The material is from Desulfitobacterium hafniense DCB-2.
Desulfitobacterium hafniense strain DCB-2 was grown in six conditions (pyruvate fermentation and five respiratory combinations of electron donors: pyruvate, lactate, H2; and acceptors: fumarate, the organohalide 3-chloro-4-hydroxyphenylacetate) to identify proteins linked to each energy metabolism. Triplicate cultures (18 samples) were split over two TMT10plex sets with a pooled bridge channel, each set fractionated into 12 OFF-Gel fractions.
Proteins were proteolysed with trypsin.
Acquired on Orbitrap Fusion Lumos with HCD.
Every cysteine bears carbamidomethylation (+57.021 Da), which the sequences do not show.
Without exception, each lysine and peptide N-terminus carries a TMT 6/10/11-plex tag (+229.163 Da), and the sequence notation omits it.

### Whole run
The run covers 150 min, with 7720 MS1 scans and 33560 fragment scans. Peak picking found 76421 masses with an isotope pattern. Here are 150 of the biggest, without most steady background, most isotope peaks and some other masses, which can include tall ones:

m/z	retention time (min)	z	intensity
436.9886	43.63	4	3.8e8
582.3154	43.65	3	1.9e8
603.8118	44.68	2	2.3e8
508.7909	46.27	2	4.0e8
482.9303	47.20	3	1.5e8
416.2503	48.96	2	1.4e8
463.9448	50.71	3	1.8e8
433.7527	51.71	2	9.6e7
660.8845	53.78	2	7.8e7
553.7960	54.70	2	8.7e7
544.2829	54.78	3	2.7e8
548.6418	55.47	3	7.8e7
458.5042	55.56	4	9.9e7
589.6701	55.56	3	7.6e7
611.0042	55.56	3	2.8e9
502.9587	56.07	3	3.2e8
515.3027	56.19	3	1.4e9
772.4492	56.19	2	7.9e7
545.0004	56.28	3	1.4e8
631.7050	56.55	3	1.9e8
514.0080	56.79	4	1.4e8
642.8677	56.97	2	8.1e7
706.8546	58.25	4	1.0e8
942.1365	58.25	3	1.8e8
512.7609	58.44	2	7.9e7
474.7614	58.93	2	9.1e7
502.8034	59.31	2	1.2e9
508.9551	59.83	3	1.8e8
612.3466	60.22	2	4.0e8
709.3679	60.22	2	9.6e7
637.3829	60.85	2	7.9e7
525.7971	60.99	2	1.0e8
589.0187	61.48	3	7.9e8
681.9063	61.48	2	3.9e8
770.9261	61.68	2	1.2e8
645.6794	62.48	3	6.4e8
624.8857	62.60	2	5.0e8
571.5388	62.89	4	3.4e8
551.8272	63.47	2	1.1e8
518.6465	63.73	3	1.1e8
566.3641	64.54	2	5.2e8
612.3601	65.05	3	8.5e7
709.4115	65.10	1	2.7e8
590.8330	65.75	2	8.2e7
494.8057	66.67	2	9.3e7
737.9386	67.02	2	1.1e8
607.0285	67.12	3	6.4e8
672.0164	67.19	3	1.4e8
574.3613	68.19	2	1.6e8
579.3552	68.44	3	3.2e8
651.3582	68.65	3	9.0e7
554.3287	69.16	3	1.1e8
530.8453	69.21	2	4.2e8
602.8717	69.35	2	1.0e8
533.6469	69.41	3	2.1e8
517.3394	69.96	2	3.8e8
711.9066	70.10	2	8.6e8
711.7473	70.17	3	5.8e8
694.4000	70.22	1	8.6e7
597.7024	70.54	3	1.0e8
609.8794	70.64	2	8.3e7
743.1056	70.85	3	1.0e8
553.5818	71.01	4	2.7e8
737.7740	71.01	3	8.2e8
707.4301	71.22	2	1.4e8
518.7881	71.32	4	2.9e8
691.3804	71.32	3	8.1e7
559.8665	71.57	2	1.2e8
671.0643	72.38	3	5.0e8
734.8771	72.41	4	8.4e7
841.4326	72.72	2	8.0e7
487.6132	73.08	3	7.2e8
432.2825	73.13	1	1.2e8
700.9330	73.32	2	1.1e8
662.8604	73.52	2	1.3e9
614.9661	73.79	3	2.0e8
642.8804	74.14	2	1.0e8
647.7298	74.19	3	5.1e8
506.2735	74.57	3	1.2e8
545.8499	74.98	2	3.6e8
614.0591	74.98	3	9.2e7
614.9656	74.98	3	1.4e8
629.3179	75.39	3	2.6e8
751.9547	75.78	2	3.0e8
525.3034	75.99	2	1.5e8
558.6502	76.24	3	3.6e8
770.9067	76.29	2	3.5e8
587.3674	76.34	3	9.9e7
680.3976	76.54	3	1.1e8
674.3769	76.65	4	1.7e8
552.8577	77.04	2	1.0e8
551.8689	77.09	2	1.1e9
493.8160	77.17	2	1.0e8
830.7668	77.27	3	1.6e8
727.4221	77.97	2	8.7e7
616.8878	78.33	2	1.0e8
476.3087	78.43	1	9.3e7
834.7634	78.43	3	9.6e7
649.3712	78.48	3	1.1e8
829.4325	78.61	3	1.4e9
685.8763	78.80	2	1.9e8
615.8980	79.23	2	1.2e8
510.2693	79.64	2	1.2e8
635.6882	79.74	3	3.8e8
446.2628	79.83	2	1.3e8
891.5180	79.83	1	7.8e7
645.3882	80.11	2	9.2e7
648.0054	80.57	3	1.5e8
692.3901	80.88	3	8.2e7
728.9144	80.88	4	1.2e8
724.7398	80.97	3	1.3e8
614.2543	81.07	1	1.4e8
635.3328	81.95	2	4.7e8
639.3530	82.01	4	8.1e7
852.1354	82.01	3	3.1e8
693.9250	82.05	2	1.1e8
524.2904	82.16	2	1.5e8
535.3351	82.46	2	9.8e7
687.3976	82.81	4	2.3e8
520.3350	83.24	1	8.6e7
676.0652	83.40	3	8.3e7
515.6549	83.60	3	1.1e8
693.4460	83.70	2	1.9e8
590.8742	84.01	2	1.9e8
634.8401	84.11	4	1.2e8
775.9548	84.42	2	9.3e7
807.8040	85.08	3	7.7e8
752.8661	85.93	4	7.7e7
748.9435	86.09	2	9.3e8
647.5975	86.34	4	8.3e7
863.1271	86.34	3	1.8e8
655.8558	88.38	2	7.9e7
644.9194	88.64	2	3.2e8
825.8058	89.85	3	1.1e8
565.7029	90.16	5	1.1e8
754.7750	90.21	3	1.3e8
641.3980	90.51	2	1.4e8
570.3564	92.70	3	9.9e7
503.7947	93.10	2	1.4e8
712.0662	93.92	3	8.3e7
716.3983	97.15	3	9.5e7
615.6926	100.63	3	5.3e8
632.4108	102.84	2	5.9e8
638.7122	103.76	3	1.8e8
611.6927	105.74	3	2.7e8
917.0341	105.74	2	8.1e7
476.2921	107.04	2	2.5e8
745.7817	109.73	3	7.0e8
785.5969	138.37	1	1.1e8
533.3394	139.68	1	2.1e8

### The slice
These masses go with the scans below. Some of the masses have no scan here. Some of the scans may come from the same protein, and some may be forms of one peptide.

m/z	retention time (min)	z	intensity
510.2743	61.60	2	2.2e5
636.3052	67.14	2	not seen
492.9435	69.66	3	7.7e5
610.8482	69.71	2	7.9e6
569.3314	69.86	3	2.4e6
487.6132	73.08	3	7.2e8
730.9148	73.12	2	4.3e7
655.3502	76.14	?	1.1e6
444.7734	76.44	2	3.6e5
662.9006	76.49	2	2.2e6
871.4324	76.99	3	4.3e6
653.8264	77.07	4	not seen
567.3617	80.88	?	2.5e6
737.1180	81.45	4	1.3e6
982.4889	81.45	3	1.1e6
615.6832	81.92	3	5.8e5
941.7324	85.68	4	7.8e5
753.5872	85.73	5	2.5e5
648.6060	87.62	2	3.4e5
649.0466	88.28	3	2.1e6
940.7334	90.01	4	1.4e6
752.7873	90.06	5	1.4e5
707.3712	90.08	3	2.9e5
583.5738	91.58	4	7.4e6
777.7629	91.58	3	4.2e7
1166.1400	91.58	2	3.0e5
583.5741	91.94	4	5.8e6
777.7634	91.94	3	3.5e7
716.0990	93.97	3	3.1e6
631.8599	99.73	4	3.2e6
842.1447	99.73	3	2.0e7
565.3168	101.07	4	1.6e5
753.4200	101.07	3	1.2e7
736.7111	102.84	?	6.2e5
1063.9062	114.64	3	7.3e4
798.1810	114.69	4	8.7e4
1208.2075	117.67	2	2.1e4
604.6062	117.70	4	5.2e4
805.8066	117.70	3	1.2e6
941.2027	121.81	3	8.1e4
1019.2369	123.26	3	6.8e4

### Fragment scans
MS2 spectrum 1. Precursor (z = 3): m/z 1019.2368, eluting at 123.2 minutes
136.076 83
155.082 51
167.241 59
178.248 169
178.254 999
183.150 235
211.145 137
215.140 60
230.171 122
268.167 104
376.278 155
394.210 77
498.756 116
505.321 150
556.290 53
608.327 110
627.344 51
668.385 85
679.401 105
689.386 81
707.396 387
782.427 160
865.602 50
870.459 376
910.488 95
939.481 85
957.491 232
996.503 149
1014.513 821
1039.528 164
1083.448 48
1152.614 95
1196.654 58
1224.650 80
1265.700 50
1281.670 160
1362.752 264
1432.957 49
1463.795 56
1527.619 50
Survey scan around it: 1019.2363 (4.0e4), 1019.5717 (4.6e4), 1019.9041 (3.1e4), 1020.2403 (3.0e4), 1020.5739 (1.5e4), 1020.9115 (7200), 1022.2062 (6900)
Suggested sequence: AYGSVYSGPIGVVITPLLEQNYEK (0.99)
From: Iron-sulfur cluster binding protein (Dhaf_3260, B8G1M6)
Peak assignments: 136.076: imm(Y); 155.082: internal GP; 183.150: internal PI-CO; 211.145: internal PI; 215.140: internal IT; 230.171: intact tag; 268.167: internal GPI; 376.278: y1; 505.321: y2; 608.327: b4; 668.385: y3; 679.401: a5; 689.386: b5-H2O; 707.396: b5; 782.427: y4; 870.459: b6; 910.488: y5; 939.481: b7-H2O; 957.491: b7; 996.503: b8-H2O; 1014.513: b8; 1039.528: y6; 1152.614: y7; 1196.654: a10; 1224.650: b10; 1265.700: y8; 1281.670: b11; 1362.752: y9; 1463.795: y10

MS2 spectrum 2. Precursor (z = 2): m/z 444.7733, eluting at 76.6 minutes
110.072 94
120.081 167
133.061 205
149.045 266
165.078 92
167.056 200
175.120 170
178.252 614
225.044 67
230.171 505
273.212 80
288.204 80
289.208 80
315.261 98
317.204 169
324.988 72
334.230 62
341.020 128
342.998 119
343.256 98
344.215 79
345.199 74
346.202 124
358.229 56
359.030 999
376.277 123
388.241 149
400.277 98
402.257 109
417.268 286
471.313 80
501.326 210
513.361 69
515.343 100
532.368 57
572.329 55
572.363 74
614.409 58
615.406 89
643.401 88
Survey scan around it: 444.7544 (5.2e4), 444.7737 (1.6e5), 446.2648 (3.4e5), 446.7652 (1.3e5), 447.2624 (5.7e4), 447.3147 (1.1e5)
Suggested sequence: no peptide assigned

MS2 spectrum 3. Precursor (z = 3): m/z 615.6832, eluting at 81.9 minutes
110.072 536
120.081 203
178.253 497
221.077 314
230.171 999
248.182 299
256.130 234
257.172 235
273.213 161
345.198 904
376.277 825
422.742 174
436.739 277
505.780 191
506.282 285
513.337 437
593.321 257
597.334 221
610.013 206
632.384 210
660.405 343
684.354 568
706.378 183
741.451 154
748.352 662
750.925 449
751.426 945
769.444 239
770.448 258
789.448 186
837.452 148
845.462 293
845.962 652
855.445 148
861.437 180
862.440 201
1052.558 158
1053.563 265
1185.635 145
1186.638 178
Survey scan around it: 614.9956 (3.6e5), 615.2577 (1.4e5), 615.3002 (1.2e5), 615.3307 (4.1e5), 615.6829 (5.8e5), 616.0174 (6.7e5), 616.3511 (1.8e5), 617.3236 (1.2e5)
Suggested sequence: N[Deamidated]LREEALEFHK (0.99)
From: Malate dehydrogenase (Oxaloacetate-decarboxylating) (NADP(+)) (Dhaf_3085, B8G047)
Peak assignments: 110.072: imm(H); 120.081: imm(F); 230.171: intact tag; 257.172: y2++; 345.198: b1; 376.277: y1; 436.739: b5++; 513.337: y2; 593.321: b8++; 610.013: precursor-NH3+++; 660.405: y3; 750.925: y10++; 789.448: y4; 855.445: b5-NH3; 1185.635: b8; 1186.638: b8 iso1

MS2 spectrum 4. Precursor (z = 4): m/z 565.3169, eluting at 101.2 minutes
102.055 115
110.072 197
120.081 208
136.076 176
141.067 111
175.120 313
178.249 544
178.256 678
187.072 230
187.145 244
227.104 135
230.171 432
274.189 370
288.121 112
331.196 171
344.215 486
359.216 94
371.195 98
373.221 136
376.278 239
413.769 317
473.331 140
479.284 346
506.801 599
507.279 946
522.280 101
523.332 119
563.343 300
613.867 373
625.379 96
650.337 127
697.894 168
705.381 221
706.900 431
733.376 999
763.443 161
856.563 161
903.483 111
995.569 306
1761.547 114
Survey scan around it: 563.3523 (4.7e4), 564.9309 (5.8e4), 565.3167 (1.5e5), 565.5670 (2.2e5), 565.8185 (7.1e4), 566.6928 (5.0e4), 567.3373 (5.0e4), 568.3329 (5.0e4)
Suggested sequence: NYPELGETLGEALIRPTR (0.99)
From: Phosphoribosylformylglycinamidine cyclo-ligase (purM, B8FP03)
Peak assignments: 102.055: imm(E); 136.076: imm(Y); 175.120: y1; 187.072: internal GE; 227.104: internal PE; 230.171: intact tag; 288.121: internal GET; 344.215: b1; 371.195: internal LGEA; 373.221: y3; 413.769: y7++; 479.284: a2; 506.801: y9++; 507.279: b2; 563.343: y10++; 613.867: y11++; 625.379: y5-NH3; 697.894: y13-H2O++; 705.381: a4; 706.900: y13++; 733.376: b4; 763.443: y14++; 903.483: b6; 995.569: y9-NH3

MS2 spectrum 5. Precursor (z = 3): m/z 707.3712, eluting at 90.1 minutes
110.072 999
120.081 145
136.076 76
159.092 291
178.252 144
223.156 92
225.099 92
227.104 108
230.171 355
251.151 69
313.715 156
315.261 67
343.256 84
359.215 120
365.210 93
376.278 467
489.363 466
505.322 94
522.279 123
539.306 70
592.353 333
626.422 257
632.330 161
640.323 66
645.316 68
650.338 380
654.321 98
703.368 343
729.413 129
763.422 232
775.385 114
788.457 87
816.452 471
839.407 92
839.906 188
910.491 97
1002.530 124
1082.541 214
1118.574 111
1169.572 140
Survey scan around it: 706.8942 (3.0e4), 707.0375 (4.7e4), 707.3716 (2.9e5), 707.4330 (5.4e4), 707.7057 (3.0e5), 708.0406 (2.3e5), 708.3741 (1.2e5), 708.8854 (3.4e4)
Suggested sequence: ICEALWPEYHSEK (0.99)
From: Stage 0 sporulation protein A homolog (Dhaf_0410, B8G1V4)
Peak assignments: 110.072: imm(H); 136.076: imm(Y); 159.092: imm(W); 225.099: internal HS; 227.104: internal PE; 230.171: intact tag; 315.261: a1; 343.256: b1; 365.210: y4++; 376.278: y1; 505.322: y2; 592.353: y3; 632.330: b3; 703.368: b4; 729.413: y4; 788.457: a5; 816.452: b5; 1002.530: b6; 1118.574: y7
Looks chimeric with: EYQIFGDSHLEEIAAEHHLK (4+), giving 489.363: y2; 522.279: b2; 626.422: y3; 650.338: b3; 763.422: b4; 910.491: b5; 1082.541: b7; 1169.572: b8

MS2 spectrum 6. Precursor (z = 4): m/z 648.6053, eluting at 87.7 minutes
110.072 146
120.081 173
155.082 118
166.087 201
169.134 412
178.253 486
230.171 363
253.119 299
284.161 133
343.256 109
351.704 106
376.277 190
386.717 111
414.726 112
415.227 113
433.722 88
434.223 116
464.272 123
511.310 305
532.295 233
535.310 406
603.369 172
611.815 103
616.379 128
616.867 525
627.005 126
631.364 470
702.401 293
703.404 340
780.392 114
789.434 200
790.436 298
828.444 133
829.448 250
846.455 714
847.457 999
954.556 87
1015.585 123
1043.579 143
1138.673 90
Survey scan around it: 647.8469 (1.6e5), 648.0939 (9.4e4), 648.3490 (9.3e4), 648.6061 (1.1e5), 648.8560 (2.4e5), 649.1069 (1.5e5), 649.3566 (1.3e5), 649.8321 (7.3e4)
Suggested sequence: YKVGDPLIDSQHEELFSR (0.50) or anything else (0.50)
From: Hemerythrin-like metal-binding protein (Dhaf_2262, B8FST2), if the peptide is right
Peak assignments: 110.072: imm(H); 120.081: imm(F); 230.171: intact tag; 511.310: b5++; 616.379: b7++; 780.392: y6; 829.448: b11-NH3++

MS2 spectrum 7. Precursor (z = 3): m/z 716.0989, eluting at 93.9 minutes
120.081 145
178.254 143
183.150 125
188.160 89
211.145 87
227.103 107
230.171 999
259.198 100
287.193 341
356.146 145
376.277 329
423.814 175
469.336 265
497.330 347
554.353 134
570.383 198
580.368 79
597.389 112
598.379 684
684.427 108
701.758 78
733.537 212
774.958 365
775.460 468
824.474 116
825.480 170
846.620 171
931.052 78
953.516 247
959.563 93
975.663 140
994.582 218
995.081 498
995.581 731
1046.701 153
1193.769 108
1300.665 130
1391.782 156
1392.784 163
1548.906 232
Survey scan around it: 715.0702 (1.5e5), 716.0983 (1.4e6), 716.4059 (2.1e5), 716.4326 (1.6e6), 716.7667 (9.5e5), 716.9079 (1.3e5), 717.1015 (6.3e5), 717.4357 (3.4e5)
Suggested sequence: GPLTPEEFAEIKK (0.99)
From: Metal dependent phosphohydrolase (Dhaf_3336, B8G2K4)
Peak assignments: 120.081: imm(F); 183.150: internal PL-CO; 211.145: internal PL; 227.103: internal PE; 230.171: intact tag; 259.198: a1; 287.193: b1; 356.146: internal PEE; 376.277: y1; 423.814: y3++; 469.336: a3; 497.330: b3; 570.383: a4; 580.368: b4-H2O; 597.389: y6++; 598.379: b4; 733.537: y2; 774.958: y9++; 775.460: y9++ iso1; 824.474: b6; 825.480: y10++; 846.620: y3; 953.516: b7; 975.663: y4; 1046.701: y5; 1193.769: y6; 1300.665: b10; 1548.906: y9

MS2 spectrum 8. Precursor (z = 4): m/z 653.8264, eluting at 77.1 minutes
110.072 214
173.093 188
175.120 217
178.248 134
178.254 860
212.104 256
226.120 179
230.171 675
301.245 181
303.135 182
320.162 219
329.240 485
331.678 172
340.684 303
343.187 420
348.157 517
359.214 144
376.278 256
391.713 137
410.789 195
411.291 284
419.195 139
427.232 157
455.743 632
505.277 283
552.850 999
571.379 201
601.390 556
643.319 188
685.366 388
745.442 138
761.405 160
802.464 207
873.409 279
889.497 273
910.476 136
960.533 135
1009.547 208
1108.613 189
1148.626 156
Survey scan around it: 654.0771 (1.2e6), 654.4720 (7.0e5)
Suggested sequence: FHGNPAGVVPNADGLTEEQM[Oxidation]QR (0.90)
From: Phenazine biosynthesis protein PhzF family (Dhaf_2532, B8FUE5)
Peak assignments: 110.072: imm(H); 175.120: y1; 226.120: internal PAG; 230.171: intact tag; 343.187: b4++; 391.713: b5++; 427.232: b6++; 455.743: b7++; 505.277: b8++; 643.319: y5-CH4SO; 685.366: b4; 873.409: y7-CH4SO; 910.476: b7; 1009.547: b8; 1108.613: b9

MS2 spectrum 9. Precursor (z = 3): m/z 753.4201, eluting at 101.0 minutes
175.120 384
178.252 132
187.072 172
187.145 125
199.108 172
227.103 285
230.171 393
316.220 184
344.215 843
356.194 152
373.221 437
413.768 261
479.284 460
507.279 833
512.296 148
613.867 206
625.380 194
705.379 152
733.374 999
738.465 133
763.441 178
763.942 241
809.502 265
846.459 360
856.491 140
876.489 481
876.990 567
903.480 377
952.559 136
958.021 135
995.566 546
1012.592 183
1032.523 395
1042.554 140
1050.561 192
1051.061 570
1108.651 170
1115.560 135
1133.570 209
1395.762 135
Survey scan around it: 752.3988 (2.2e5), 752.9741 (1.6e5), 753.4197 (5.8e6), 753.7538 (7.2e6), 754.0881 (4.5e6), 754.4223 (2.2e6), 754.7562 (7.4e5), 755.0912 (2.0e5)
The same neutral mass as scan 4, at another charge and at about the same time. The peaks in common include scan 4's b2, b4, b6, y1, y3, y7++, y11++ and y14++.
Suggested sequence: NYPELGETLGEALIRPTR (0.99)
From: Phosphoribosylformylglycinamidine cyclo-ligase (purM, B8FP03)
Peak assignments: 175.120: y1; 187.072: internal GE; 199.108: internal PT; 227.103: internal PE; 230.171: intact tag; 316.220: a1; 344.215: b1; 356.194: y3-NH3; 373.221: y3; 413.768: y7++; 479.284: a2; 507.279: b2; 512.296: y4-NH3; 613.867: y11++; 625.380: y5-NH3; 705.379: a4; 733.374: b4; 738.465: y6-NH3; 763.441: y14++; 763.942: y14++ iso1; 809.502: y7-NH3; 846.459: b5; 876.489: y16++; 876.990: y16++ iso1; 903.480: b6; 958.021: y17++; 995.566: y9-NH3; 1012.592: y9; 1032.523: b7; 1108.651: y10-NH3; 1115.560: b8-H2O; 1133.570: b8; 1395.762: y13-NH3

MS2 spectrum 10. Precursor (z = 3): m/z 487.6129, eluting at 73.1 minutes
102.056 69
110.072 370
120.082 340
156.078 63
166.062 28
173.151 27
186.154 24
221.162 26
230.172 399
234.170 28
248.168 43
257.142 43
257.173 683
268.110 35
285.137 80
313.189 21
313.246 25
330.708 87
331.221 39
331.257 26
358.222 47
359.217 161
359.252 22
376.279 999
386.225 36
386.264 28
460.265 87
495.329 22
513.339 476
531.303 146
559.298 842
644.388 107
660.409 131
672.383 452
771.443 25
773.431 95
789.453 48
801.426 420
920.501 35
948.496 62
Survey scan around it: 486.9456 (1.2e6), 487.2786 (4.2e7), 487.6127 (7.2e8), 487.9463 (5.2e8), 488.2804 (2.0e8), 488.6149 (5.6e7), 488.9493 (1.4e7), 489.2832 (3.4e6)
Against scan 3, this peptide measures about 384.21 Da lighter. Recurring here: scan 3's y1, y2, y2++, y3 and y4. Moved by the same mass: scan 3's b8 to 801.426 (b5 here).
Suggested sequence: EEALEFHK (0.99)
From: Malate dehydrogenase (Oxaloacetate-decarboxylating) (NADP(+)) (Dhaf_3085, B8G047)
Peak assignments: 102.056: imm(E); 110.072: imm(H); 120.082: imm(F); 230.172: intact tag; 257.142: internal FH-CO; 257.173: y2++; 285.137: internal FH; 330.708: y3++; 331.221: a1; 359.217: b1; 359.252: y1-NH3; 376.279: y1; 386.225: y4-H2O++; 460.265: a2; 495.329: y2-H2O; 513.339: y2; 531.303: a3; 559.298: b3; 644.388: a4; 660.409: y3; 672.383: b4; 771.443: y4-H2O; 773.431: a5; 789.453: y4; 801.426: b5; 920.501: a6; 948.496: b6

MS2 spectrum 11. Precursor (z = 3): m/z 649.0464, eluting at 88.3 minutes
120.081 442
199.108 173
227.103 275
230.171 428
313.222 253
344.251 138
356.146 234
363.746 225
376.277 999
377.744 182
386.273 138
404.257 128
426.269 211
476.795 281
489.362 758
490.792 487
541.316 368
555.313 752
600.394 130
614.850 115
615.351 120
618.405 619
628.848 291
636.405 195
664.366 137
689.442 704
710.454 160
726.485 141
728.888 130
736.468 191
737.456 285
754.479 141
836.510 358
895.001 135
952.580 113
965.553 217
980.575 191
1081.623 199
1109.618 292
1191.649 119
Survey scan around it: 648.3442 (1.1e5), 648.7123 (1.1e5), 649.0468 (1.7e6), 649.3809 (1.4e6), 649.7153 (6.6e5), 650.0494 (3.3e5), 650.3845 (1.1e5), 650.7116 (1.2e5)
Suggested sequence: RGPLTPEEFAEIK (0.99)
From: Metal dependent phosphohydrolase (Dhaf_3336, B8G2K4)
Peak assignments: 120.081: imm(F); 199.108: internal TP; 227.103: internal PE; 230.171: intact tag; 356.146: internal PEE; 376.277: y1; 377.744: b5++; 386.273: b1; 426.269: b6++; 489.362: y2; 490.792: b7++; 555.313: b8++; 600.394: y3-H2O; 618.405: y3; 628.848: b9++; 636.405: b4-NH3; 664.366: b10++; 689.442: y4; 726.485: a5; 728.888: b11++; 736.468: b5-H2O; 737.456: b5-NH3; 754.479: b5; 836.510: y5; 952.580: a7; 965.553: y6; 980.575: b7; 1081.623: a8; 1109.618: b8; 1191.649: y8

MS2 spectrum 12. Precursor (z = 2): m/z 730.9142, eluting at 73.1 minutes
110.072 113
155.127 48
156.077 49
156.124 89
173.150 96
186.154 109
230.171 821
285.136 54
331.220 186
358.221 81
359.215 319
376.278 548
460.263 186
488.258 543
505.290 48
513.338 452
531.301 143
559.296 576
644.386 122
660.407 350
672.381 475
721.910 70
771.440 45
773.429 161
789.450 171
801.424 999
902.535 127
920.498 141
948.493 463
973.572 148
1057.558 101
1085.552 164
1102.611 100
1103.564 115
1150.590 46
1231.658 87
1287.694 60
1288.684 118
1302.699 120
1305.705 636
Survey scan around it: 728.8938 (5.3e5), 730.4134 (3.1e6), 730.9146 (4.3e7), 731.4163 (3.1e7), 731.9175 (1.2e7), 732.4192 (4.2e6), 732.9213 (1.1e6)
The same neutral mass as scan 10, at another charge and at about the same time. The peaks in common include that scan's b3, b4, b5, b6, y1, y2, y3 and y4.
Suggested sequence: EEALEFHK (0.99)
From: Malate dehydrogenase (Oxaloacetate-decarboxylating) (NADP(+)) (Dhaf_3085, B8G047)
Peak assignments: 110.072: imm(H); 230.171: intact tag; 285.136: internal FH; 331.220: a1; 359.215: b1; 376.278: y1; 460.263: a2; 488.258: b2; 513.338: y2; 531.301: a3; 559.296: b3; 644.386: a4; 660.407: y3; 672.381: b4; 721.910: precursor-H2O++; 771.440: y4-H2O; 773.429: a5; 789.450: y4; 801.424: b5; 902.535: y5; 920.498: a6; 948.493: b6; 973.572: y6; 1057.558: a7; 1085.552: b7; 1102.611: y7

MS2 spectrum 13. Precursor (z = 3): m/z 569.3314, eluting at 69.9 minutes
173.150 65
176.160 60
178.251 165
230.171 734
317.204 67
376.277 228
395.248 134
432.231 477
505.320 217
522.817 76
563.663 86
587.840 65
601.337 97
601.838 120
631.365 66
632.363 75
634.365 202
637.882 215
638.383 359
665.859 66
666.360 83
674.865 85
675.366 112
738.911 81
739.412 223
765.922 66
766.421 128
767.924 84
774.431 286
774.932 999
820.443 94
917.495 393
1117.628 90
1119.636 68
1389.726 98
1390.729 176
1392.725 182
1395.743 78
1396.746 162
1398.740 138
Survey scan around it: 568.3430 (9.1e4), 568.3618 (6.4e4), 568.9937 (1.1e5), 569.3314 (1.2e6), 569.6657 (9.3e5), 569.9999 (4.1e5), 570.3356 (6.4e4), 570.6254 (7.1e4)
Suggested sequence: SDKPWEQ[Deamidated]K (0.99)
From: Hemerythrin-like metal-binding protein (Dhaf_2262, B8FST2)
Peak assignments: 230.171: intact tag; 317.204: b1; 376.277: y1; 395.248: b3++; 432.231: b2; 505.320: y2; 601.337: b6++; 601.838: b6++ iso1; 634.365: y3; 637.882: y6++; 665.859: b7++; 666.360: b7++ iso1; 820.443: y4; 917.495: y5

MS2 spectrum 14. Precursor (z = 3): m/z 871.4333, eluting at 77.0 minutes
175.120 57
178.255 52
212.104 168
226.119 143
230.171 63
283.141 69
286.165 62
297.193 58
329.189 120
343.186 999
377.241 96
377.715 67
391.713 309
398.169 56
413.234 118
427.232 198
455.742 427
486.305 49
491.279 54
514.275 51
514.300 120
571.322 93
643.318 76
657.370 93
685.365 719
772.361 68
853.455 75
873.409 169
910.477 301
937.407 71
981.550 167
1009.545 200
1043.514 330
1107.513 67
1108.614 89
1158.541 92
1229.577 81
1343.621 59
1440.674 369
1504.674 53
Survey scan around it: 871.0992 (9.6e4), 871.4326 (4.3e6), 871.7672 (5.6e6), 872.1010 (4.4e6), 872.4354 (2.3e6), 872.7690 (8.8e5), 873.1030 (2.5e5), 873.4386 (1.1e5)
Same neutral mass as scan 8, in a different charge state and at about the same time. The peaks in common include that scan's b4++, b5++, b6++, b7, b7++, b8, b9 and y1.
Suggested sequence: FHGNPAGVVPNADGLTEEQM[Oxidation]QR (0.99)
From: Phenazine biosynthesis protein PhzF family (Dhaf_2532, B8FUE5)
Peak assignments: 175.120: y1; 212.104: internal NP; 226.119: internal PAG; 230.171: intact tag; 283.141: internal NPA; 286.165: b3++; 343.186: b4++; 377.241: b1; 391.713: b5++; 398.169: internal PNAD; 427.232: b6++; 455.742: b7++; 486.305: a2; 514.275: y4-CH4SO; 514.300: b2; 571.322: b3; 643.318: y5-CH4SO; 657.370: a4; 685.365: b4; 772.361: y6-CH4SO; 853.455: b6; 873.409: y7-CH4SO; 910.477: b7; 937.407: y7; 981.550: a8; 1009.545: b8; 1043.514: y9-CH4SO; 1107.513: y9; 1108.614: b9; 1158.541: y10-CH4SO; 1229.577: y11-CH4SO; 1343.621: y12-CH4SO; 1440.674: y13-CH4SO; 1504.674: y13

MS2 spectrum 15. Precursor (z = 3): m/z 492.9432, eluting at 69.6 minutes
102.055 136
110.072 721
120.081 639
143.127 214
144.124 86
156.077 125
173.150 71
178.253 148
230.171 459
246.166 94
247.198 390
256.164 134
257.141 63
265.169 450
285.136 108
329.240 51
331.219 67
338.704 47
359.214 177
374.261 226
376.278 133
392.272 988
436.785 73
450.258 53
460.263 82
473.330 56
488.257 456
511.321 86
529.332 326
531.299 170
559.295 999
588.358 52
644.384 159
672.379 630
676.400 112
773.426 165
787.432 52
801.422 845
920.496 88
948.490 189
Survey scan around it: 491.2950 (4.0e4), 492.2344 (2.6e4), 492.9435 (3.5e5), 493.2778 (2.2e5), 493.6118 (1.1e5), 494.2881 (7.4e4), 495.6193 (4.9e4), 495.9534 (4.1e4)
Against scan 10, this peptide measures about 15.99 Da heavier. The peaks in common include scan 10's b1, b3, b4, b5, b6 and y1. Moved by the same mass, divided by the ion's charge: that scan's y2 to 529.332, y2++ to 265.169, y3 to 676.400, y3++ to 338.704.
Suggested sequence: EEALEFH[Oxidation]K (0.90)
From: Malate dehydrogenase (Oxaloacetate-decarboxylating) (NADP(+)) (Dhaf_3085, B8G047)
Peak assignments: 102.055: imm(E); 110.072: imm(H); 120.081: imm(F); 230.171: intact tag; 265.169: y2++; 331.219: a1; 338.704: y3++; 359.214: b1; 376.278: y1; 460.263: a2; 488.257: b2; 511.321: y2-H2O; 529.332: y2; 531.299: a3; 559.295: b3; 644.384: a4; 672.379: b4; 676.400: y3; 773.426: a5; 787.432: y4-H2O; 801.422: b5; 920.496: a6; 948.490: b6

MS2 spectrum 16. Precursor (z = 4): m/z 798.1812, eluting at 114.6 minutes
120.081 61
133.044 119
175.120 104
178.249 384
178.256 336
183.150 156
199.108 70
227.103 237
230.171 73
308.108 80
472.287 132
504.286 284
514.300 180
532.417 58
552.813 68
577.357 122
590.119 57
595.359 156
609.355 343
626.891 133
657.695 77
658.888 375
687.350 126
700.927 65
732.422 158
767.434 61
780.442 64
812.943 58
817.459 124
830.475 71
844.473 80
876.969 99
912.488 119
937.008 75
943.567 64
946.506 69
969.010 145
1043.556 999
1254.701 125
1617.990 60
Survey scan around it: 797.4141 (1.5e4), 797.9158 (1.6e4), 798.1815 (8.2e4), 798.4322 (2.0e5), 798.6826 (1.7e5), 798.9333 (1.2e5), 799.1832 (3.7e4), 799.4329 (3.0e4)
Suggested sequence: SM[Oxidation]AKDPIVFCQANPIPEIW[Trp->Kynurenin]PIER (0.90)
From: Malate dehydrogenase (Oxaloacetate-decarboxylating) (NADP(+)) (Dhaf_3085, B8G047)
Peak assignments: 120.081: imm(F); 133.044: imm(C(cam)); 175.120: y1; 199.108: internal PE-CO; 227.103: internal PE; 230.171: intact tag; 308.108: internal FC; 504.286: b5++; 514.300: y4; 552.813: b6++; 609.355: b7++; 658.888: b8++; 687.350: y5-NH3; 732.422: b9++; 817.459: y6; 943.567: b5-CH4SO; 946.506: y7; 969.010: b13++; 1043.556: y8

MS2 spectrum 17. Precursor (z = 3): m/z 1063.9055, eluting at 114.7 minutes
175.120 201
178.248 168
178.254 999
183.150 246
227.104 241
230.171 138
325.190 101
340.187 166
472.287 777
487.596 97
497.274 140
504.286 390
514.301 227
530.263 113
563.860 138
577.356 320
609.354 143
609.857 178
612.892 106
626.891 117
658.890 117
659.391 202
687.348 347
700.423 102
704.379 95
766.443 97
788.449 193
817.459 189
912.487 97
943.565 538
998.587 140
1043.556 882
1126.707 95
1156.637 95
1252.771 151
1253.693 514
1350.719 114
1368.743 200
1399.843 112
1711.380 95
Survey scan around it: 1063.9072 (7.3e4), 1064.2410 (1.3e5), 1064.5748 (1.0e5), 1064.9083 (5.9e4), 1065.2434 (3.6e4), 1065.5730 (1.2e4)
Suggested sequence: SM[Oxidation]AKDPIVFCQANPIPEIW[Trp->Kynurenin]PIER (0.40) or anything else (0.60)
From: Malate dehydrogenase (Oxaloacetate-decarboxylating) (NADP(+)) (Dhaf_3085, B8G047), if the peptide is right
Peak assignments: 175.120: y1; 230.171: intact tag; 325.190: internal NPI; 340.187: internal IPE; 497.274: y4-NH3; 504.286: b5++; 514.301: y4; 530.263: internal PEIW[Trp->Kynurenin]; 609.354: b7++; 609.857: b7++ iso1; 658.890: b8++; 687.348: y5-NH3; 704.379: y5; 817.459: y6; 943.565: b5-CH4SO; 1043.556: y8; 1156.637: y9; 1252.771: b8-CH4SO; 1253.693: y10; 1350.719: y11-NH3; 1399.843: b9-CH4SO

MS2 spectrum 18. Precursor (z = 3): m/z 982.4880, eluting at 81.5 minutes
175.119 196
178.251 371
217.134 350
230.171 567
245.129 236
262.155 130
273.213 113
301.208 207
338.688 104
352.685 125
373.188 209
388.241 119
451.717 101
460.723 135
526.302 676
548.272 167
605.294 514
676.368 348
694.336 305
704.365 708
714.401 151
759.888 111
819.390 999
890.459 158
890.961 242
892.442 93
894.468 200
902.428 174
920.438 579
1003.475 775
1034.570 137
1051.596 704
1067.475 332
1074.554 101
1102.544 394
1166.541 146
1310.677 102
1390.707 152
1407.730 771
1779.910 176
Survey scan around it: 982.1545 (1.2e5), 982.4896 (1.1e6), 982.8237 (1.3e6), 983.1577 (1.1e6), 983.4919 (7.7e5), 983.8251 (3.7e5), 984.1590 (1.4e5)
Suggested sequence: ASCGVDTM[Oxidation]VPFQPSGDKPVYCR (0.99)
From: Uncharacterized protein (Dhaf_0281, B8G0T0)
Peak assignments: 175.119: y1; 217.134: internal PF-CO; 230.171: intact tag; 245.129: internal PF; 273.213: a1; 301.208: b1; 373.188: internal PFQ; 388.241: b2; 526.302: y6++; 548.272: b3; 605.294: b4; 676.368: a5; 694.336: y5; 704.365: b5; 714.401: internal PSGDK; 759.888: y11-NH3++; 819.390: b6; 890.459: y13++; 890.961: y13++ iso1; 892.442: a7; 902.428: b7-H2O; 920.438: b7; 1003.475: b8-CH4SO; 1034.570: y6-NH3; 1051.596: y6; 1067.475: b8; 1102.544: b9-CH4SO; 1166.541: b9; 1310.677: y9; 1390.707: y10-NH3; 1407.730: y10; 1779.910: y13

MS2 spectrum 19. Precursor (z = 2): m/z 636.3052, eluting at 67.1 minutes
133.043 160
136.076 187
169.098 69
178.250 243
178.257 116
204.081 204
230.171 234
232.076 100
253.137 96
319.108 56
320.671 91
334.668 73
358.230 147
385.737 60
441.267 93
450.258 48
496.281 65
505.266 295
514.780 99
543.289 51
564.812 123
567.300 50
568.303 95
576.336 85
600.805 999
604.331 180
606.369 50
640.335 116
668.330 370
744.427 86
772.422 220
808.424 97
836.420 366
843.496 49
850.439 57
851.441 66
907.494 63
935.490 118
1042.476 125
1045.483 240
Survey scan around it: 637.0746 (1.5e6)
Suggested sequence: QM[Oxidation]YPAVCAS (0.99)
From: Uncharacterized protein (Dhaf_0281, B8G0T0)
Peak assignments: 133.043: imm(C(cam)); 136.076: imm(Y); 230.171: intact tag; 319.108: y3-H2O; 358.230: b1; 441.267: b2-CH4SO; 505.266: b2; 604.331: b3-CH4SO; 640.335: a3; 668.330: b3; 772.422: b5-CH4SO; 808.424: a5; 836.420: b5; 907.494: a6; 935.490: b6

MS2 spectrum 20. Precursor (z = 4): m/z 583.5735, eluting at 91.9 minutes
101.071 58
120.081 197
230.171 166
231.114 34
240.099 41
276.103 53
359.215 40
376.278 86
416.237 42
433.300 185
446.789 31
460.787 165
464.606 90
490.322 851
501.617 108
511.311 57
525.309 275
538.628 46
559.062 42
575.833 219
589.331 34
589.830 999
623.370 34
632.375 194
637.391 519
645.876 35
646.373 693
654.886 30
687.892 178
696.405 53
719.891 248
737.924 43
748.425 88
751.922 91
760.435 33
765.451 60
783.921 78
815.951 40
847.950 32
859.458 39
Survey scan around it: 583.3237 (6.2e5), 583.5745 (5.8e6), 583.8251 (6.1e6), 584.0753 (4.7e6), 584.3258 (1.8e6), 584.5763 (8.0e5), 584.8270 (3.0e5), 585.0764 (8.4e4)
Suggested sequence: EGFKEELM[Oxidation]QQFGGK (0.99)
From: Hemerythrin-like metal-binding protein (Dhaf_2262, B8FST2)
Peak assignments: 101.071: imm(Q); 120.081: imm(F); 230.171: intact tag; 276.103: internal M[Oxidation]Q; 359.215: b1; 376.278: y1; 416.237: b2; 433.300: y2; 460.787: b4++; 490.322: y3; 525.309: b5++; 589.830: b6++; 637.391: y4; 646.373: b7++; 719.891: b8++; 748.425: y5-NH3; 765.451: y5; 783.921: b9++; 847.950: b10++

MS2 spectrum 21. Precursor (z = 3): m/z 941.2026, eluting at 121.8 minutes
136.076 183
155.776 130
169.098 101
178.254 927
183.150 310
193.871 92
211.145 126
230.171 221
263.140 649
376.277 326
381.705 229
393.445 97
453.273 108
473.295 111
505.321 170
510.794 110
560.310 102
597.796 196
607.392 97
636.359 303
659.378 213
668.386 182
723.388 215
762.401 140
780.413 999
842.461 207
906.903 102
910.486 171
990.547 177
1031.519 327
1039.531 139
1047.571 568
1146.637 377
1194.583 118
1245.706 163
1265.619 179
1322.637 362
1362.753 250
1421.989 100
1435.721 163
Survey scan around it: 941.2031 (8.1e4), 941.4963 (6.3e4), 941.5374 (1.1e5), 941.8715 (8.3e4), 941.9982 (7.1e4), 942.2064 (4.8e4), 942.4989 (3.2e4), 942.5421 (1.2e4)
Compared with scan 1, the neutral mass is about 234.10 Da lighter. Shared peaks include that scan's y1, y2, y3, y5, y6 and y9. Shifted by that mass: scan 1's b5 to 473.295 (b3 here), b6 to 636.359 (b4 here), b7 to 723.388 (b5 here), b8 to 780.413 (b6 here), b10 to 990.547 (b8 here).
Suggested sequence: GSVYSGPIGVVITPLLEQNYEK (0.99)
From: Iron-sulfur cluster binding protein (Dhaf_3260, B8G1M6)
Peak assignments: 136.076: imm(Y); 183.150: internal PI-CO; 211.145: internal PI; 230.171: intact tag; 263.140: internal VY; 376.277: y1; 453.273: internal PLLE; 473.295: b3; 505.321: y2; 636.359: b4; 668.386: y3; 723.388: b5; 762.401: b6-H2O; 780.413: b6; 910.486: y5; 990.547: b8; 1039.531: y6; 1047.571: b9; 1146.637: b10; 1245.706: b11; 1362.753: y9

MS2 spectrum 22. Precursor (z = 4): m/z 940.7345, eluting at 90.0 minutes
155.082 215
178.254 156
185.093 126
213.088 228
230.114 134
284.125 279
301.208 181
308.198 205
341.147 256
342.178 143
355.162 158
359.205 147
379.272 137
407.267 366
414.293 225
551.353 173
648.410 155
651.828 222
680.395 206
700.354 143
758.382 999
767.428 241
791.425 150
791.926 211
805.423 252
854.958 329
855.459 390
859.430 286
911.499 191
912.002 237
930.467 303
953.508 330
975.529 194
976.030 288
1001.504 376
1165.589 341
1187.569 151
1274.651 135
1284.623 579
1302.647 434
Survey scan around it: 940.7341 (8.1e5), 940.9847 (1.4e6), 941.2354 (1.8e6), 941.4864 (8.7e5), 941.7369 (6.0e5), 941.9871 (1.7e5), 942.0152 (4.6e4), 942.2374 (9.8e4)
Suggested sequence: AIHESWPDHPPIVIQVSPDQPGEAATPGTGSPSR (0.99)
From: Ferredoxin (Dhaf_3403, B8FPI9)
Peak assignments: 155.082: internal PG; 185.093: internal SP; 213.088: internal PD; 284.125: internal PGE; 301.208: b1; 308.198: internal PPI; 341.147: internal PDQ; 342.178: y3-NH3; 355.162: internal PGEA; 359.205: y3; 407.267: internal PPIV; 414.293: b2; 551.353: b3; 648.410: internal PPIVIQ; 651.828: b9++; 680.395: b4; 700.354: b10++; 758.382: y8; 767.428: b5; 805.423: b12++; 854.958: b13++; 855.459: b13++ iso1; 859.430: y9; 911.499: b14++; 912.002: b14++ iso1; 930.467: y10; 953.508: b6; 975.529: b15++; 976.030: b15++ iso1; 1001.504: y11; 1165.589: b8; 1187.569: y13; 1274.651: a9; 1284.623: y14; 1302.647: b9

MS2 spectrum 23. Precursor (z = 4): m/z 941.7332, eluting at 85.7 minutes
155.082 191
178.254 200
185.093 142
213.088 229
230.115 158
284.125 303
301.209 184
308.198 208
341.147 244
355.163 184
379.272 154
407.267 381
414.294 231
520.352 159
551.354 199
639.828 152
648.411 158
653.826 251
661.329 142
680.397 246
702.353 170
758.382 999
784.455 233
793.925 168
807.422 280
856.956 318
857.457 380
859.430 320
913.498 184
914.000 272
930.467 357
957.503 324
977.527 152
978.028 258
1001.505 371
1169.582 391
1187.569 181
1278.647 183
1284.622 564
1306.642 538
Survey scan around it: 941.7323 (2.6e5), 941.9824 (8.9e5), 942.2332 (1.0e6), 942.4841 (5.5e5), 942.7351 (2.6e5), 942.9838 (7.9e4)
Against scan 22, the neutral mass is about 3.99 Da heavier. The peaks in common include scan 22's b3, b4, y8, y9, y10, y11, y13 and y14. Shifted by that mass, divided by the ion's charge: scan 22's b6 to 957.503, b8 to 1169.582, b9 to 1306.642, b9++ to 653.826, b10++ to 702.353.
Suggested sequence: AIHESW[Trp->Kynurenin]PDHPPIVIQVSPDQPGEAATPGTGSPSR (0.85) or anything else (0.15)
From: Ferredoxin (Dhaf_3403, B8FPI9)
Peak assignments: 155.082: internal PG; 185.093: internal SP; 213.088: internal PD; 284.125: internal PGE; 301.209: b1; 308.198: internal PPI; 341.147: internal PDQ; 355.163: internal PGEA; 407.267: internal PPIV; 414.294: b2; 520.352: internal PPIVI; 551.354: b3; 648.411: internal PPIVIQ; 653.826: b9++; 661.329: y7; 680.397: b4; 702.353: b10++; 758.382: y8; 807.422: b12++; 856.956: b13++; 857.457: b13++ iso1; 859.430: y9; 913.498: b14++; 914.000: b14++ iso1; 930.467: y10; 957.503: b6; 977.527: b15++; 978.028: b15++ iso1; 1001.505: y11; 1169.582: b8; 1187.569: y13; 1278.647: a9; 1284.622: y14; 1306.642: b9

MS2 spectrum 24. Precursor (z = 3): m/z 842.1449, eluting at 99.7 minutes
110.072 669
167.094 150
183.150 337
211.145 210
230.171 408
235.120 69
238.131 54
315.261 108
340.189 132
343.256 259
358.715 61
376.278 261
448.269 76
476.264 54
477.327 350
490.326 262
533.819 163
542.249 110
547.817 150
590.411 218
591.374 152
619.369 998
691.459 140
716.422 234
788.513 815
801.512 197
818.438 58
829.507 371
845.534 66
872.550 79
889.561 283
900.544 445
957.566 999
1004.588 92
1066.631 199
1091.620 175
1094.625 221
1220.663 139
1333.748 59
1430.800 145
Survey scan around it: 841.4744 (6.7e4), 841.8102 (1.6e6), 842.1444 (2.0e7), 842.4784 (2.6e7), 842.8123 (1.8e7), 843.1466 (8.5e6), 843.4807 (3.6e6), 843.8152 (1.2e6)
Suggested sequence: LFEPIAGHPLESDTPTLTK (0.99)
From: Iron-sulfur cluster binding protein (Dhaf_3260, B8G1M6)
Peak assignments: 110.072: imm(H); 183.150: internal PI-CO; 211.145: internal PI; 230.171: intact tag; 235.120: internal HP; 315.261: a1; 340.189: internal EPI; 343.256: b1; 376.278: y1; 476.264: internal PIAGH; 477.327: y2; 490.326: b2; 542.249: internal PLESD; 547.817: b8++; 590.411: y3; 591.374: a3; 619.369: b3; 691.459: y4; 716.422: b4; 788.513: y5; 801.512: a5; 818.438: b13++; 829.507: b5; 872.550: a6; 889.561: y6; 900.544: b6; 957.566: b7; 1004.588: y7; 1066.631: a8; 1091.620: y8; 1094.625: b8; 1220.663: y9; 1333.748: y10; 1430.800: y11

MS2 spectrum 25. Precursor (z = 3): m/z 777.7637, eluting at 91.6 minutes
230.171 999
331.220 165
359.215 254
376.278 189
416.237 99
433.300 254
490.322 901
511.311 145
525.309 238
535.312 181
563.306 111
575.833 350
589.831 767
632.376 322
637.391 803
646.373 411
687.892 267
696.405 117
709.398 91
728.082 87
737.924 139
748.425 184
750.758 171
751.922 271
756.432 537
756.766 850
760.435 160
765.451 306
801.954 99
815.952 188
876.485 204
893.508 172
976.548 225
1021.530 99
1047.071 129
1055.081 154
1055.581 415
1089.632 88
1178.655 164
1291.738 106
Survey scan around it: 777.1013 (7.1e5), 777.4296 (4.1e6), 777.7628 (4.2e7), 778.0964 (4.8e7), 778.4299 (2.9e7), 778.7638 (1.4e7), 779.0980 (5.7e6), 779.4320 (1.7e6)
Same neutral mass as scan 20, in a different charge state and at about the same time. The peaks in common include scan 20's b5++, b6++, b7++, y1, y2, y3, y4 and y5.
Suggested sequence: EGFKEELM[Oxidation]QQFGGK (0.99)
From: Hemerythrin-like metal-binding protein (Dhaf_2262, B8FST2)
Peak assignments: 230.171: intact tag; 331.220: a1; 359.215: b1; 376.278: y1; 416.237: b2; 433.300: y2; 490.322: y3; 525.309: b5++; 535.312: a3; 563.306: b3; 589.831: b6++; 637.391: y4; 646.373: b7++; 748.425: y5-NH3; 756.432: precursor-CH4SO+++; 756.766: precursor-CH4SO+++ iso1; 765.451: y5; 876.485: y6-NH3; 893.508: y6; 976.548: y7-CH4SO; 1089.632: y8-CH4SO; 1178.655: b6; 1291.738: b7

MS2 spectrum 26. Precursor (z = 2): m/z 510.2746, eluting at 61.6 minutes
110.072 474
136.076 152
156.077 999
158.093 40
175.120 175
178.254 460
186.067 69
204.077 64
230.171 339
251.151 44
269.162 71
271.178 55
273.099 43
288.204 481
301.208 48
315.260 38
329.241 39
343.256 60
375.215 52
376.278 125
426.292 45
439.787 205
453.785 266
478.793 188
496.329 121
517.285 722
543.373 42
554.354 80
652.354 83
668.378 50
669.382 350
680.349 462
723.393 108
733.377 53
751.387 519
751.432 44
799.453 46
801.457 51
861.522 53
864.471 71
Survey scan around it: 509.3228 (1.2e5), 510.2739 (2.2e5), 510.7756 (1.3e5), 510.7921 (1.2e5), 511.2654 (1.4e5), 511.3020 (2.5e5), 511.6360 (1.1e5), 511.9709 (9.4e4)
Suggested sequence: ATDYALH (0.95)
From: Transcriptional regulator, BadM/Rrf2 family (Dhaf_0818, B8FWZ5)
Peak assignments: 110.072: imm(H); 136.076: imm(Y); 156.077: y1; 230.171: intact tag; 251.151: y2-H2O; 269.162: y2; 301.208: b1; 517.285: b3; 652.354: a4; 680.349: b4; 723.393: a5; 733.377: b5-H2O; 751.387: b5; 864.471: b6

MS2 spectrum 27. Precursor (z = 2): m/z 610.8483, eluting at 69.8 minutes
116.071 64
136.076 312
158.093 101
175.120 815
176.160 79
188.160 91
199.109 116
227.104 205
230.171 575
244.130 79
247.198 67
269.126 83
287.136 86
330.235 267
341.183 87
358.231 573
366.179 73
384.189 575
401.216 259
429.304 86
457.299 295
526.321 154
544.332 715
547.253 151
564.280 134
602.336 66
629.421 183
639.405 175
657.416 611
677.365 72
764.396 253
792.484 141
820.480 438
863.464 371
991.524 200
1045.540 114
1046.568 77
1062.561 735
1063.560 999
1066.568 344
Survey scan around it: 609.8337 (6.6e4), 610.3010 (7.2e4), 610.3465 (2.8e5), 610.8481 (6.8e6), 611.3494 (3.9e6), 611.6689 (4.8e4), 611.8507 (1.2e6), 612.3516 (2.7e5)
Suggested sequence: QVSIYPER (0.99)
From: Large ribosomal subunit protein bL27 (rpmA, B8FUS1)
Peak assignments: 136.076: imm(Y); 158.093: y1-NH3; 175.120: y1; 199.109: internal PE-CO; 227.104: internal PE; 230.171: intact tag; 287.136: y2-NH3; 330.235: a1; 358.231: b1; 384.189: y3-NH3; 401.216: y3; 429.304: a2; 457.299: b2; 526.321: b3-H2O; 544.332: b3; 547.253: y4-NH3; 564.280: y4; 602.336: precursor-NH3++; 629.421: a4; 639.405: b4-H2O; 657.416: b4; 677.365: y5; 764.396: y6; 792.484: a5; 820.480: b5; 863.464: y7; 1046.568: b7

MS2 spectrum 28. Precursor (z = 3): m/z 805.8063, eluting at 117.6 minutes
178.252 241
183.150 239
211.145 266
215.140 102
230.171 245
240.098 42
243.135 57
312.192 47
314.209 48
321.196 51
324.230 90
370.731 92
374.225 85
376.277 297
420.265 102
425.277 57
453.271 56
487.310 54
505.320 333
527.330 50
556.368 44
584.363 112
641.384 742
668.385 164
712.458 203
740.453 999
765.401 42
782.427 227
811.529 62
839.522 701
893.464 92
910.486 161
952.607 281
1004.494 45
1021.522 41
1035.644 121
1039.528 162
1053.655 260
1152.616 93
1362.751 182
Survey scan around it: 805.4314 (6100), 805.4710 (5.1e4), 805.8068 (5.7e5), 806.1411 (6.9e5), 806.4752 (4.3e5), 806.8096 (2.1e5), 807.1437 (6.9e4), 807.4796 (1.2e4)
Compared with scan 21, the neutral mass is about 406.19 Da lighter. Shared peaks include that scan's y1, y2, y3, y5, y6 and y9. Shifted by that mass: scan 21's b6 to 374.225 (b2 here), b8 to 584.363 (b4 here), b9 to 641.384 (b5 here), b10 to 740.453 (b6 here), b11 to 839.522 (b7 here).
Suggested sequence: SGPIGVVITPLLEQNYEK (0.99)
From: Iron-sulfur cluster binding protein (Dhaf_3260, B8G1M6)
Peak assignments: 183.150: internal PI-CO; 211.145: internal PI; 215.140: internal IT; 230.171: intact tag; 243.135: internal LE; 312.192: internal ITP; 314.209: internal VIT; 324.230: internal PLL; 374.225: b2; 376.277: y1; 425.277: internal ITPL; 453.271: b3-H2O; 487.310: y2-H2O; 505.320: y2; 556.368: a4; 584.363: b4; 641.384: b5; 668.385: y3; 712.458: a6; 740.453: b6; 765.401: y4-NH3; 782.427: y4; 811.529: a7; 839.522: b7; 893.464: y5-NH3; 910.486: y5; 952.607: b8; 1021.522: y6-H2O; 1035.644: b9-H2O; 1039.528: y6; 1053.655: b9; 1152.616: y7; 1362.751: y9

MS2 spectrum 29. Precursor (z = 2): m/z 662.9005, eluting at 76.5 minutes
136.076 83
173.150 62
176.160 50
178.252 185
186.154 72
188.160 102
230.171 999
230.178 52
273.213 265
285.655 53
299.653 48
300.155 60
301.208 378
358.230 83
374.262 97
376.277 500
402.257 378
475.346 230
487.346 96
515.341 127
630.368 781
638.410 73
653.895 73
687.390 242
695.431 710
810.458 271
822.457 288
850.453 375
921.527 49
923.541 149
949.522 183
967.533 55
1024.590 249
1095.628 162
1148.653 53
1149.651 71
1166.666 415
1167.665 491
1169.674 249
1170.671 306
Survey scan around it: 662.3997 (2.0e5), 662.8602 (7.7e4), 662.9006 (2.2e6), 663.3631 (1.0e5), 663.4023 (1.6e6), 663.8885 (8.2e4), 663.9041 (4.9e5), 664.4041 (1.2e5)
Suggested sequence: ATIDGYVK (0.99)
From: Large ribosomal subunit protein bL27 (rpmA, B8FUS1)
Peak assignments: 136.076: imm(Y); 230.171: intact tag; 273.213: a1; 301.208: b1; 374.262: a2; 376.277: y1; 402.257: b2; 475.346: y2; 487.346: a3; 515.341: b3; 630.368: b4; 638.410: y3; 653.895: precursor-H2O++; 687.390: b5; 695.431: y4; 810.458: y5; 822.457: a6; 850.453: b6; 921.527: a7; 923.541: y6; 949.522: b7; 1024.590: y7

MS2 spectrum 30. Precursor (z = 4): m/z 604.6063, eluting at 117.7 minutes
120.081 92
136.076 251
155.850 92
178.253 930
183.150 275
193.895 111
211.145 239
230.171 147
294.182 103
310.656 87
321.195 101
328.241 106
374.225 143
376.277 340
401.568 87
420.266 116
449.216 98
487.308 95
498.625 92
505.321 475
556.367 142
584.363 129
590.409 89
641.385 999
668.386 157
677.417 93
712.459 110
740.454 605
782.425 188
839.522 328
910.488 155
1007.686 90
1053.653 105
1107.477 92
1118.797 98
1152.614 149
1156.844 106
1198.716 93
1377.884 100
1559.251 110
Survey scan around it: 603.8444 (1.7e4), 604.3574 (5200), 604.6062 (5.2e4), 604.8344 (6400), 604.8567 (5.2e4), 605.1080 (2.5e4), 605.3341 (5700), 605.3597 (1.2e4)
The same neutral mass as scan 28, in a different charge state and at about the same time. Recurring here: scan 28's b7, b9, y1, y2, y3, y4, y5 and y7.
Suggested sequence: SGPIGVVITPLLEQNYEK (0.99)
From: Iron-sulfur cluster binding protein (Dhaf_3260, B8G1M6)
Peak assignments: 136.076: imm(Y); 183.150: internal PI-CO; 211.145: internal PI; 230.171: intact tag; 374.225: b2; 376.277: y1; 487.308: y2-H2O; 505.321: y2; 556.367: a4; 584.363: b4; 641.385: b5; 668.386: y3; 712.459: a6; 740.454: b6; 782.425: y4; 839.522: b7; 910.488: y5; 1053.653: b9; 1152.614: y7

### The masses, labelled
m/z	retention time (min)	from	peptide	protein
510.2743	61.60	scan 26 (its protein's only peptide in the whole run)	ATDYALH	Transcriptional regulator, BadM/Rrf2 family (B8FWZ5) (rests on one peptide)
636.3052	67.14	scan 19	QM[Oxidation]YPAVCAS	Uncharacterized protein (B8G0T0)
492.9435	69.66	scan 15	EEALEFH[Oxidation]K	Malate dehydrogenase (Oxaloacetate-decarboxylating) (NADP(+)) (B8G047)
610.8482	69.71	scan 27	QVSIYPER	rpmA
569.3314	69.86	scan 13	SDKPWEQ[Deamidated]K	Hemerythrin-like metal-binding protein (B8FST2)
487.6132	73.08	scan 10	EEALEFHK	Malate dehydrogenase (Oxaloacetate-decarboxylating) (NADP(+)) (B8G047)
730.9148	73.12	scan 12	EEALEFHK	Malate dehydrogenase (Oxaloacetate-decarboxylating) (NADP(+)) (B8G047)
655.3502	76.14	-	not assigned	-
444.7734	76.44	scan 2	not assigned	-
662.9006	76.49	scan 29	ATIDGYVK	rpmA
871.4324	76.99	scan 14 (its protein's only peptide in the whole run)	FHGNPAGVVPNADGLTEEQM[Oxidation]QR	Phenazine biosynthesis protein PhzF family (B8FUE5) (rests on one peptide)
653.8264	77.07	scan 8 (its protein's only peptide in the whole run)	FHGNPAGVVPNADGLTEEQM[Oxidation]QR	Phenazine biosynthesis protein PhzF family (B8FUE5) (rests on one peptide)
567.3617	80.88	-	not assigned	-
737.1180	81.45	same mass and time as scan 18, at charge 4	ASCGVDTM[Oxidation]VPFQPSGDKPVYCR	Uncharacterized protein (B8G0T0)
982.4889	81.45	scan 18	ASCGVDTM[Oxidation]VPFQPSGDKPVYCR	Uncharacterized protein (B8G0T0)
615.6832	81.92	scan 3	N[Deamidated]LREEALEFHK	Malate dehydrogenase (Oxaloacetate-decarboxylating) (NADP(+)) (B8G047)
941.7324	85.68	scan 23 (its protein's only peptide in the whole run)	AIHESW[Trp->Kynurenin]PDHPPIVIQVSPDQPGEAATPGTGSPSR	Ferredoxin (B8FPI9) (rests on one peptide)
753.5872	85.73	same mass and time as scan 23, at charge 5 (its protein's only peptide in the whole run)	AIHESW[Trp->Kynurenin]PDHPPIVIQVSPDQPGEAATPGTGSPSR	Ferredoxin (B8FPI9) (rests on one peptide)
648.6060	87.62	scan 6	YKVGDPLIDSQHEELFSR (uncertain)	Hemerythrin-like metal-binding protein (B8FST2), if the peptide is right
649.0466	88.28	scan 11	RGPLTPEEFAEIK	Metal dependent phosphohydrolase (B8G2K4)
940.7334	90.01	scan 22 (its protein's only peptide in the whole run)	AIHESWPDHPPIVIQVSPDQPGEAATPGTGSPSR	Ferredoxin (B8FPI9) (rests on one peptide)
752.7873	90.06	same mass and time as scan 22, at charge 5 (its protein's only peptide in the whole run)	AIHESWPDHPPIVIQVSPDQPGEAATPGTGSPSR	Ferredoxin (B8FPI9) (rests on one peptide)
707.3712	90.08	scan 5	ICEALWPEYHSEK	Stage 0 sporulation protein A homolog (B8G1V4)
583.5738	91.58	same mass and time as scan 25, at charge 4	EGFKEELM[Oxidation]QQFGGK	Hemerythrin-like metal-binding protein (B8FST2)
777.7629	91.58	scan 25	EGFKEELM[Oxidation]QQFGGK	Hemerythrin-like metal-binding protein (B8FST2)
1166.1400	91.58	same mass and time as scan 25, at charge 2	EGFKEELM[Oxidation]QQFGGK	Hemerythrin-like metal-binding protein (B8FST2)
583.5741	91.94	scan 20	EGFKEELM[Oxidation]QQFGGK	Hemerythrin-like metal-binding protein (B8FST2)
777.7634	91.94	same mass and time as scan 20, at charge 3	EGFKEELM[Oxidation]QQFGGK	Hemerythrin-like metal-binding protein (B8FST2)
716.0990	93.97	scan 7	GPLTPEEFAEIKK	Metal dependent phosphohydrolase (B8G2K4)
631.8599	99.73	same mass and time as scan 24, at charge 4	LFEPIAGHPLESDTPTLTK	Iron-sulfur cluster binding protein (B8G1M6)
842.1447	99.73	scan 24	LFEPIAGHPLESDTPTLTK	Iron-sulfur cluster binding protein (B8G1M6)
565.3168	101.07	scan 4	NYPELGETLGEALIRPTR	purM
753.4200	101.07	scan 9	NYPELGETLGEALIRPTR	purM
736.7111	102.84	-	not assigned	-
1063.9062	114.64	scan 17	SM[Oxidation]AKDPIVFCQANPIPEIW[Trp->Kynurenin]PIER (only a guess)	Malate dehydrogenase (Oxaloacetate-decarboxylating) (NADP(+)) (B8G047), if the peptide is right
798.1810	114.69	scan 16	SM[Oxidation]AKDPIVFCQANPIPEIW[Trp->Kynurenin]PIER	Malate dehydrogenase (Oxaloacetate-decarboxylating) (NADP(+)) (B8G047)
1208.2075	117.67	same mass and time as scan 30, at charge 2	SGPIGVVITPLLEQNYEK	Iron-sulfur cluster binding protein (B8G1M6)
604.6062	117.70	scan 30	SGPIGVVITPLLEQNYEK	Iron-sulfur cluster binding protein (B8G1M6)
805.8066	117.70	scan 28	SGPIGVVITPLLEQNYEK	Iron-sulfur cluster binding protein (B8G1M6)
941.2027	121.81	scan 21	GSVYSGPIGVVITPLLEQNYEK	Iron-sulfur cluster binding protein (B8G1M6)
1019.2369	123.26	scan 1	AYGSVYSGPIGVVITPLLEQNYEK	Iron-sulfur cluster binding protein (B8G1M6)

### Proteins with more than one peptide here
- Scans 1, 21, 24, 28 and 30: 4 peptides of Iron-sulfur cluster binding protein (Dhaf_3260, B8G1M6). These scans cover residues 167-185 and 332-355 of its 480 residues.
- Scans 3, 10, 12, 15 and 16: 3 peptides of Malate dehydrogenase (Oxaloacetate-decarboxylating) (NADP(+)) (Dhaf_3085, B8G047). These scans cover residues 6-16 and 280-302 of its 418 residues. Scan 17 may belong here too.
- Scans 7 and 11: 2 peptides of Metal dependent phosphohydrolase (Dhaf_3336, B8G2K4). These scans cover residues 179-192 of its 356 residues.
- Scans 13, 20 and 25: 2 peptides of Hemerythrin-like metal-binding protein (Dhaf_2262, B8FST2). These scans cover residues 34-41 and 99-112 of its 139 residues. Scan 6 may belong here too.
- Scans 18 and 19: 2 peptides of Uncharacterized protein (Dhaf_0281, B8G0T0). These scans cover residues 62-90 of its 99 residues.
- Scans 27 and 29: 2 peptides of Large ribosomal subunit protein bL27 (rpmA, B8FUS1). These scans cover residues 69-76 and 86-93 of its 98 residues.